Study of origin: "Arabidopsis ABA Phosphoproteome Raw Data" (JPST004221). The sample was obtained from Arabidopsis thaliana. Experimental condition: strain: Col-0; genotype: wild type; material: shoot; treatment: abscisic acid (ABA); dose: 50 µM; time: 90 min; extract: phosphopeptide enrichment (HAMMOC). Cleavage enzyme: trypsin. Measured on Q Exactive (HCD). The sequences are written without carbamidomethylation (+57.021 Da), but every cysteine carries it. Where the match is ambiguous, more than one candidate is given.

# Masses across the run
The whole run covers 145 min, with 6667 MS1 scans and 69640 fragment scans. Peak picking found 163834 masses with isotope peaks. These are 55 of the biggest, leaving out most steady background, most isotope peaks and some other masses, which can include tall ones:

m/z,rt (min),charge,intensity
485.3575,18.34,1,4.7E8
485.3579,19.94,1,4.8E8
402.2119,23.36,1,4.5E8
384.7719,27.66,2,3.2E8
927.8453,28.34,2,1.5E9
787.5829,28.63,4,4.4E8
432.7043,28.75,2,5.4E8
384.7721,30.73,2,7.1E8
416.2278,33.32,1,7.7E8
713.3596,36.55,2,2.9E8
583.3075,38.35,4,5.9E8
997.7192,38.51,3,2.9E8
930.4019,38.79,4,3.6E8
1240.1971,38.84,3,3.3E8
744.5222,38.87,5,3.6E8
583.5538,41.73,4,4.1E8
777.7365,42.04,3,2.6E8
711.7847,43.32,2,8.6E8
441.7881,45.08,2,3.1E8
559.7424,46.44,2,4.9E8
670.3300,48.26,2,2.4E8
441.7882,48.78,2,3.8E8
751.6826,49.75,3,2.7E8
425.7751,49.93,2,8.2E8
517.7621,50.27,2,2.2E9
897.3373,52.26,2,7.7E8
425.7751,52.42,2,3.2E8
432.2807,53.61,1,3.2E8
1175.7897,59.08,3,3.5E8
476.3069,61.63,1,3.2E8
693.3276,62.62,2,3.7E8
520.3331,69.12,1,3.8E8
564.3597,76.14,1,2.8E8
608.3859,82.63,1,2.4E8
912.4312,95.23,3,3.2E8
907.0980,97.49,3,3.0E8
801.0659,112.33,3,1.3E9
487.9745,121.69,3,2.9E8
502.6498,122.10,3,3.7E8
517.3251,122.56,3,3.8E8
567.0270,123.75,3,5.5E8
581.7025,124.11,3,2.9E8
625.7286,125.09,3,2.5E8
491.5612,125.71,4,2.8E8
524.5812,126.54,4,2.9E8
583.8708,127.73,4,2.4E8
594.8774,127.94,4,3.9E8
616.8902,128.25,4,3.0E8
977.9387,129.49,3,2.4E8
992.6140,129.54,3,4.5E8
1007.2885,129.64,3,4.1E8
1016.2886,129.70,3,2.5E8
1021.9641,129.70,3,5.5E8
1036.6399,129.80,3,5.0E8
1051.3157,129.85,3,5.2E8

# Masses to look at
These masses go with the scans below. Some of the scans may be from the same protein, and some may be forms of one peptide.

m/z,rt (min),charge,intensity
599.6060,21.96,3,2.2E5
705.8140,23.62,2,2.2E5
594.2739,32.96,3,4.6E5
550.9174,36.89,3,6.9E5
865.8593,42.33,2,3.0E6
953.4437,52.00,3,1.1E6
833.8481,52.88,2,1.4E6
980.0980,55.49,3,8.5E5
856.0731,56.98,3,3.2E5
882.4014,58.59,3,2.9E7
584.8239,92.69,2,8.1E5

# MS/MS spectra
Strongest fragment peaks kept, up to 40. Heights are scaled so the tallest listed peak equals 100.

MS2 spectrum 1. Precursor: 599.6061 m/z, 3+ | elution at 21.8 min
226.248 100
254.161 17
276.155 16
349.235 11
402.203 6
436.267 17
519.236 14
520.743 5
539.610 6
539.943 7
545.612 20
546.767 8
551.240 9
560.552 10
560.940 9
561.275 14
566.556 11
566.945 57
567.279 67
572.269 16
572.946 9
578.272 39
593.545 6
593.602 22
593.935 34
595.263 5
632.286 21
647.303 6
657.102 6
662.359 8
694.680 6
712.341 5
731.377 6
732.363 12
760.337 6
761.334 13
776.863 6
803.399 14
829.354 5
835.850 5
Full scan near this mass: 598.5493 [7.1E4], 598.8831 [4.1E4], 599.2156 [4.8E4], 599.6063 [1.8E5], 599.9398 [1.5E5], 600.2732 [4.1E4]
Explained peaks:
m/z 254.161: b2+
m/z 276.155: y2+
m/z 349.235: b3-H2O+
m/z 402.203: y7++
m/z 436.267: b4-H3PO4+
m/z 519.236: y9++
m/z 566.945: precursor-H3PO4+++
m/z 567.279: precursor-H3PO4+++ M+1
m/z 578.272: precursor-CH4SO+++
m/z 593.602: precursor-H2O+++
m/z 593.935: precursor-H2O+++ M+1
m/z 632.286: y11++
m/z 662.359: b6-H3PO4+
m/z 712.341: b13-H3PO4++
m/z 732.363: y6+
m/z 760.337: b6+
m/z 761.334: b13++
m/z 776.863: b14-H3PO4++
m/z 803.399: y7+
m/z 829.354: b7-H2O+
Peptide call: RPLS[Phospho]PESM[Oxidation]AGNREEK, 99%
Source protein: Ethylene-responsive transcription factor ERF112 (ERF112, P93007)

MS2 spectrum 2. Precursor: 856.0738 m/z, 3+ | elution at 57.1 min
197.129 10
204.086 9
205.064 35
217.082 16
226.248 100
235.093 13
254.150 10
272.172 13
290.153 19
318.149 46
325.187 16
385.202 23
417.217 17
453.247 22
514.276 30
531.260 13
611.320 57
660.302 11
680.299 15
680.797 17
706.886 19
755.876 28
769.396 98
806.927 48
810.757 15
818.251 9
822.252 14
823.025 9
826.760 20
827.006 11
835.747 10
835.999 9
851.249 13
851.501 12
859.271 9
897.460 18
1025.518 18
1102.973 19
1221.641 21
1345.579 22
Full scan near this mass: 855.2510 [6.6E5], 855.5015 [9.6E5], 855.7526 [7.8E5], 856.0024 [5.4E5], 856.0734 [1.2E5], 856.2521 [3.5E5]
Explained peaks:
m/z 325.187: internal PVQ
m/z 385.202: y7++
m/z 417.217: y3+
m/z 453.247: internal PVQQ
m/z 514.276: y4+
m/z 611.320: y11++
m/z 769.396: y7+
m/z 897.460: y8+
m/z 1025.518: y9+
m/z 1221.641: y11+
m/z 1345.579: b13+
Peptide call: VTTPSEEDSNN[Deamidated]GLPVQQPGTPNQR, 75% or VTTPSEEDSN[Deamidated]NGLPVQQPGTPNQR, 15%
Localization is not certain.
Source protein: Protein PLANT CADMIUM RESISTANCE 8 (PCR8, Q9M815)

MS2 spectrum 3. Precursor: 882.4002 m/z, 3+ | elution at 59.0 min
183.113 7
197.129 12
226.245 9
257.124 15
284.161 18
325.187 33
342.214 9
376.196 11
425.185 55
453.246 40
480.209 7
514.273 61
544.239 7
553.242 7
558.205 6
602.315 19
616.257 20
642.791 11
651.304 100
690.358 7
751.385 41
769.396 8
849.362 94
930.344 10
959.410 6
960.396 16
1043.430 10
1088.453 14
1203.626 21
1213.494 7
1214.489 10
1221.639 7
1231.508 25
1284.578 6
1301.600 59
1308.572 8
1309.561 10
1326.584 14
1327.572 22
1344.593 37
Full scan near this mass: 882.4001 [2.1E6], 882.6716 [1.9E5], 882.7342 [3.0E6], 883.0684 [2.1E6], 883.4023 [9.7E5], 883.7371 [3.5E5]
Explained peaks:
m/z 183.113: b2-H2O+
m/z 197.129: internal PV
m/z 257.124: internal QQ
m/z 284.161: b3-H2O+
m/z 325.187: internal PVQ
m/z 376.196: y7-H3PO4++
m/z 425.185: y7++
m/z 453.246: internal PVQQ
m/z 480.209: y8-H2O++
m/z 514.273: y4+
m/z 544.239: y9-H2O++
m/z 553.242: y9++
m/z 558.205: internal PSEED
m/z 602.315: y11-H3PO4++
m/z 642.791: y11-NH3++
m/z 651.304: y11++
m/z 751.385: y7-H3PO4+
m/z 849.362: y7+
m/z 959.410: y8-H2O+
m/z 960.396: y8-NH3+
m/z 1088.453: y9-NH3+
m/z 1203.626: y11-H3PO4+
m/z 1213.494: b12-H2O+
m/z 1214.489: b12-NH3+
m/z 1231.508: b12+
m/z 1284.578: y11-NH3+
m/z 1301.600: y11+
m/z 1326.584: b13-H2O+
m/z 1327.572: b13-NH3+
m/z 1344.593: b13+
Peptide call: VTTPSEEDSNNGLPVQQPGT[Phospho]PNQR, 60%
Source protein: Protein PLANT CADMIUM RESISTANCE 8 (PCR8, Q9M815), if the peptide is right

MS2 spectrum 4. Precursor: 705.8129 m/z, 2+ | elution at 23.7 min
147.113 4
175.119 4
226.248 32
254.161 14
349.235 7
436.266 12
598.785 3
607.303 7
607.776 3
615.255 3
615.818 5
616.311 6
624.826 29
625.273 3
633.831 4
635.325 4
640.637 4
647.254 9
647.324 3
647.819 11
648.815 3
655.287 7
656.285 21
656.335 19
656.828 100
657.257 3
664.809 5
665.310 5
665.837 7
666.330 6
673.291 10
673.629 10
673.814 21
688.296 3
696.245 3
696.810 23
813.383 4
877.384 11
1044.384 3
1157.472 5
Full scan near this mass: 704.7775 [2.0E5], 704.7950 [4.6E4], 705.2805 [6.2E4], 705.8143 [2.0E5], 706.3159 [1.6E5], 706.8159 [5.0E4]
Explained peaks:
m/z 175.119: y1+
m/z 254.161: b2+
m/z 349.235: b3-H2O+
m/z 436.266: b4-H3PO4+
m/z 656.828: precursor-H3PO4++
m/z 673.814: precursor-CH4SO++
m/z 696.810: precursor-H2O++
m/z 813.383: y8-CH4SO+
m/z 877.384: y8+
m/z 1044.384: y9+
m/z 1157.472: y10+
Peptide call: RPLS[Phospho]PESM[Oxidation]AGNR, 90%
Source protein: Ethylene-responsive transcription factor ERF112 (ERF112, P93007)

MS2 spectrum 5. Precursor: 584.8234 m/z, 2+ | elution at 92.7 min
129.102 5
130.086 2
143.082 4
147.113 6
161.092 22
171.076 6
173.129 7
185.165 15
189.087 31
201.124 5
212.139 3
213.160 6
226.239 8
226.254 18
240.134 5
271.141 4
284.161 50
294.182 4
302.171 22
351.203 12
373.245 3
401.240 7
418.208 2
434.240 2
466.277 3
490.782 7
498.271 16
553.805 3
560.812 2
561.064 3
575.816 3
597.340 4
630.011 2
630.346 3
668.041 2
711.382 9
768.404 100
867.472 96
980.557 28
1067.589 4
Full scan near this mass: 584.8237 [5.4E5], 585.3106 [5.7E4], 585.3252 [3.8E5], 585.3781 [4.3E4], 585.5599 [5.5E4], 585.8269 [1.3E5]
Explained peaks:
m/z 129.102: y1-H2O+
m/z 130.086: y1-NH3+
m/z 147.113: y1+
m/z 173.129: a2+
m/z 185.165: internal VL-CO
m/z 201.124: b2+
m/z 213.160: internal VL
m/z 284.161: b3-H2O+
m/z 302.171: b3+
m/z 373.245: a4+
m/z 401.240: b4+
m/z 434.240: y7++
m/z 575.816: precursor-H2O++
m/z 768.404: y6+
m/z 867.472: y7+
Peptide call: SITVNVLS[Phospho]KK, 25%
Source protein: Berberine bridge enzyme-like 7 (FOX5, Q9FZC8), if the peptide is right

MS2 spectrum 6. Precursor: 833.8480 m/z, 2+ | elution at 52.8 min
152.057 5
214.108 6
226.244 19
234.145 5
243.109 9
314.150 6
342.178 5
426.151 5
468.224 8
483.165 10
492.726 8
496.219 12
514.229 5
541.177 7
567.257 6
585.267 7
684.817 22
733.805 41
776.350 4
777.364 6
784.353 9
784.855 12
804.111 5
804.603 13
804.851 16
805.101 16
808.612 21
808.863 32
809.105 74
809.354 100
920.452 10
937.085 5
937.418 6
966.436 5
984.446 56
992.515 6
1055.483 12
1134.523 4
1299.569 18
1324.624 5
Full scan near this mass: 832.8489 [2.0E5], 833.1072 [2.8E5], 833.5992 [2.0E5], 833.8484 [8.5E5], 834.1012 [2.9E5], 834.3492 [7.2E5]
Explained peaks:
m/z 234.145: y2+
m/z 483.165: internal APS[Phospho]F
m/z 492.726: y8++
m/z 514.229: b5-H3PO4+
m/z 585.267: b6-H3PO4+
m/z 684.817: y12-H3PO4++
m/z 733.805: y12++
m/z 784.855: precursor-H3PO4++
m/z 920.452: y8-CH4SO+
m/z 966.436: y8-H2O+
m/z 984.446: y8+
m/z 1055.483: y9+
Peptide call: EAPS[Phospho]FAPTNQYM[Oxidation]SK, 90%
Source protein: Protein PLANT CADMIUM RESISTANCE 8 (PCR8, Q9M815)

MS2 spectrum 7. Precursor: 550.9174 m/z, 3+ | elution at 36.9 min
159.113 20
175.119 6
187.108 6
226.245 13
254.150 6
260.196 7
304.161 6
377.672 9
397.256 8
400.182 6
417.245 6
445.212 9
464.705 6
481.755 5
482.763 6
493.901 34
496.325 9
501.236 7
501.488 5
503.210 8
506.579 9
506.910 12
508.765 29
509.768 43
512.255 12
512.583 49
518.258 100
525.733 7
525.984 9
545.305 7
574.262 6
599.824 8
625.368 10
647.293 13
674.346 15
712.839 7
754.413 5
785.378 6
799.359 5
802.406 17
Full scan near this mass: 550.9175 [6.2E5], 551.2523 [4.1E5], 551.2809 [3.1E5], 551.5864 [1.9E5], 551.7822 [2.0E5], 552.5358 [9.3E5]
Explained peaks:
m/z 260.196: y2+
m/z 397.256: y3+
m/z 400.182: b8-H3PO4++
m/z 464.705: b9-H3PO4++
m/z 496.325: y4+
m/z 503.210: b5+
m/z 518.258: precursor-H3PO4+++
m/z 625.368: y5+
m/z 647.293: b12-H3PO4++
m/z 712.839: y13-H3PO4++
m/z 754.413: y6+
m/z 799.359: b8-H3PO4+
Peptide call: KGDSDLS[Phospho]NEEVHLK, 95%
Source protein: PTI1-like tyrosine-protein kinase 2 (PTI12, O49339)
Further peaks fit a co-eluting peptide: EGIQEQLER [z=2] - y1+ 175.119, y2+ 304.161, y3+ 417.245, y4+ 545.305, y5+ 674.346, y6+ 802.406

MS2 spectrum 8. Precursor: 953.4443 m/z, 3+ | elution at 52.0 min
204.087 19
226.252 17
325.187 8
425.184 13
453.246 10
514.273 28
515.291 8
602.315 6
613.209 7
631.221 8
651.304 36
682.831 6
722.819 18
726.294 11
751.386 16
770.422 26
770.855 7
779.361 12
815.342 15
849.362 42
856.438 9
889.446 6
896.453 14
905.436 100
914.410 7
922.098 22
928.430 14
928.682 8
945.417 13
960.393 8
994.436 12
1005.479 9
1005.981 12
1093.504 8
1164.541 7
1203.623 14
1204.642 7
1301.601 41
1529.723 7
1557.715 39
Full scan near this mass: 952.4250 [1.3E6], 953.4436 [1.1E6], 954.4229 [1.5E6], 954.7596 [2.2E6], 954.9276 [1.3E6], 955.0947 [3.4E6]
Explained peaks:
m/z 325.187: internal PVQ
m/z 425.184: y7++
m/z 453.246: internal PVQQ
m/z 514.273: y4+
m/z 515.291: b5+
m/z 602.315: y11-H3PO4++
m/z 651.304: y11++
m/z 722.819: b14++
m/z 751.386: y7-H3PO4+
m/z 770.855: b15-NH3++
m/z 779.361: b15++
m/z 849.362: y7+
m/z 960.393: y8-NH3+
m/z 1005.479: b19++
m/z 1005.981: b19++ M+1
m/z 1203.623: y11-H3PO4+
m/z 1301.601: y11+
m/z 1529.723: a15+
m/z 1557.715: b15+
Peptide call: GRVTTPSEEDSNNGLPVQQPGT[Phospho]PNQR, 60%
Source protein: Protein PLANT CADMIUM RESISTANCE 8 (PCR8, Q9M815), if the peptide is right

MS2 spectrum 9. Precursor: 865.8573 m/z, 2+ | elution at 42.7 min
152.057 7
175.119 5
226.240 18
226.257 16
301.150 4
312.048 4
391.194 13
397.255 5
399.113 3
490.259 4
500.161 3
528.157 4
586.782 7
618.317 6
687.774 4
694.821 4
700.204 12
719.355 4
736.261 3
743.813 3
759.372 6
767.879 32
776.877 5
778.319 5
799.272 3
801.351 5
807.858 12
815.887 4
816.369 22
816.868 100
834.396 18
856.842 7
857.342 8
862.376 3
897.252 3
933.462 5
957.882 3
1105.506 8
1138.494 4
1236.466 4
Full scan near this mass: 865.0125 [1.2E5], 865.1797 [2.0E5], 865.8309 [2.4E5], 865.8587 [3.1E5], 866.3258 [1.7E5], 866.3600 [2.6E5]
Explained peaks:
m/z 301.150: b3+
m/z 397.255: y3+
m/z 736.261: b12++
m/z 743.813: b13-H3PO4++
m/z 816.868: precursor-H3PO4++
m/z 856.842: precursor-H2O++
m/z 857.342: precursor-NH3++
m/z 1236.466: b11-H3PO4+
Peptide call: KGDS[Phospho]DLS[Phospho]NEEVHLK, 90%
Source protein: PTI1-like tyrosine-protein kinase 2 (PTI12, O49339)

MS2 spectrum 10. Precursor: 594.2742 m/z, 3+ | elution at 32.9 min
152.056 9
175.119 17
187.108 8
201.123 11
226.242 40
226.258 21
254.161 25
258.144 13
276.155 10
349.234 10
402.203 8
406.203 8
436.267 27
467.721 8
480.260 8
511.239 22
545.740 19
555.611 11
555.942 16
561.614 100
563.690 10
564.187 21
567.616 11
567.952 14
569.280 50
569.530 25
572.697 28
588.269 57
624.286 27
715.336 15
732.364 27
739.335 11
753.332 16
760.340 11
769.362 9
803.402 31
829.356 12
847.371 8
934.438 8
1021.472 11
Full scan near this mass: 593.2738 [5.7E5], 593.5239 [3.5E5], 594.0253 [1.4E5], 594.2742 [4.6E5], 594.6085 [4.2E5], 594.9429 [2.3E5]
Against scan 1, this peptide measures about 16.00 Da lighter. Shared peaks include scan 1's b2+, b6+, y2+, y6+, y7+ and y7++. Shifted by that mass, divided by the ion's charge: that scan's b13++ to 753.332, y9++ to 511.239, y11++ to 624.286.
Explained peaks:
m/z 175.119: b3-H2O++
m/z 254.161: b2+
m/z 258.144: y2-H2O+
m/z 276.155: y2+
m/z 349.234: b3-H2O+
m/z 402.203: y7++
m/z 436.267: b4-H3PO4+
m/z 467.721: y8++
m/z 511.239: y9++
m/z 561.614: precursor-H3PO4+++
m/z 588.269: precursor-H2O+++
m/z 624.286: y11++
m/z 715.336: y6-NH3+
m/z 732.364: y6+
m/z 753.332: b13++
m/z 760.340: b6+
m/z 803.402: y7+
m/z 829.356: b7-H2O+
m/z 847.371: b7+
m/z 934.438: y8+
m/z 1021.472: y9+
Peptide call: RPLS[Phospho]PESMAGNREEK, 99%
Source protein: Ethylene-responsive transcription factor ERF112 (ERF112, P93007)

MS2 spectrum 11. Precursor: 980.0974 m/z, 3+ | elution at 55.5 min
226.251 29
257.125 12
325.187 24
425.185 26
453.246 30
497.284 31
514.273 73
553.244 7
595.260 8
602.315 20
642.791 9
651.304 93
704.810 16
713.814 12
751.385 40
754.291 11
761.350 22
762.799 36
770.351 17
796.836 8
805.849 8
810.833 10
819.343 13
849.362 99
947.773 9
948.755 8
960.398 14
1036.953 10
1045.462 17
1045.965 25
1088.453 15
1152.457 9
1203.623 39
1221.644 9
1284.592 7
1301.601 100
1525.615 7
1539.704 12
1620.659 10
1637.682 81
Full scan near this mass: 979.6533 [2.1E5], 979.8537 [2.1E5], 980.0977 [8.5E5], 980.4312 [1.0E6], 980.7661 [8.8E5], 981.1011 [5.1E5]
Explained peaks:
m/z 257.125: internal QQ
m/z 325.187: internal PVQ
m/z 425.185: y7++
m/z 453.246: internal PVQQ
m/z 497.284: b5-H3PO4+
m/z 514.273: y4+
m/z 553.244: y9++
m/z 595.260: b5+
m/z 602.315: y11-H3PO4++
m/z 642.791: y11-NH3++
m/z 651.304: y11++
m/z 713.814: b14-H3PO4++
m/z 751.385: y7-H3PO4+
m/z 754.291: b14-NH3++
m/z 762.799: b14++
m/z 770.351: b15-H3PO4++
m/z 810.833: b15-NH3++
m/z 819.343: b15++
m/z 849.362: y7+
m/z 960.398: y8-NH3+
m/z 1036.953: b19-NH3++
m/z 1045.462: b19++
m/z 1045.965: b19++ M+1
m/z 1088.453: y9-NH3+
m/z 1152.457: b10+
m/z 1203.623: y11-H3PO4+
m/z 1301.601: y11+
m/z 1539.704: b15-H3PO4+
m/z 1620.659: b15-NH3+
m/z 1637.682: b15+
Peptide call: GRVTT[Phospho]PSEEDSNNGLPVQQPGT[Phospho]PNQR, 65% or GRVT[Phospho]TPSEEDSNNGLPVQQPGT[Phospho]PNQR, 20%
Localization is not certain.
Source protein: Protein PLANT CADMIUM RESISTANCE 8 (PCR8, Q9M815)

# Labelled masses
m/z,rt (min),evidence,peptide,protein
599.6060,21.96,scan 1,RPLS[Phospho]PESM[Oxidation]AGNREEK,ERF112
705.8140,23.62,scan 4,RPLS[Phospho]PESM[Oxidation]AGNR,ERF112
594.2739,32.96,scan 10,RPLS[Phospho]PESMAGNREEK,ERF112
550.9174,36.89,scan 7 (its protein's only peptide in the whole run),KGDSDLS[Phospho]NEEVHLK,PTI12 (rests on one peptide)
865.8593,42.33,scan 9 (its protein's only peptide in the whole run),KGDS[Phospho]DLS[Phospho]NEEVHLK,PTI12 (rests on one peptide)
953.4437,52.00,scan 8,GRVTTPSEEDSNNGLPVQQPGT[Phospho]PNQR (uncertain),"PCR8, if the peptide is right"
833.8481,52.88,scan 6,EAPS[Phospho]FAPTNQYM[Oxidation]SK,PCR8
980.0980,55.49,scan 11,GRVTT[Phospho]PSEEDSNNGLPVQQPGT[Phospho]PNQR (site uncertain),PCR8
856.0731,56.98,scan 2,VTTPSEEDSNN[Deamidated]GLPVQQPGTPNQR (site uncertain),PCR8
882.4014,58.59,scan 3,VTTPSEEDSNNGLPVQQPGT[Phospho]PNQR (uncertain),"PCR8, if the peptide is right"
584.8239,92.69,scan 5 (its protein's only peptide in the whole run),SITVNVLS[Phospho]KK (only a guess),"FOX5, if the peptide is right (rests on one peptide)"

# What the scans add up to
- Scans 1, 4 and 10: 2 peptides of Ethylene-responsive transcription factor ERF112 (ERF112, P93007). These scans cover residues 6-20 of its 218 residues.
- Scans 2, 6 and 11: 3 peptides of Protein PLANT CADMIUM RESISTANCE 8 (PCR8, Q9M815). These scans cover residues 2-27 and 177-190 of its 190 residues. Scans 3 and 8 may belong here too.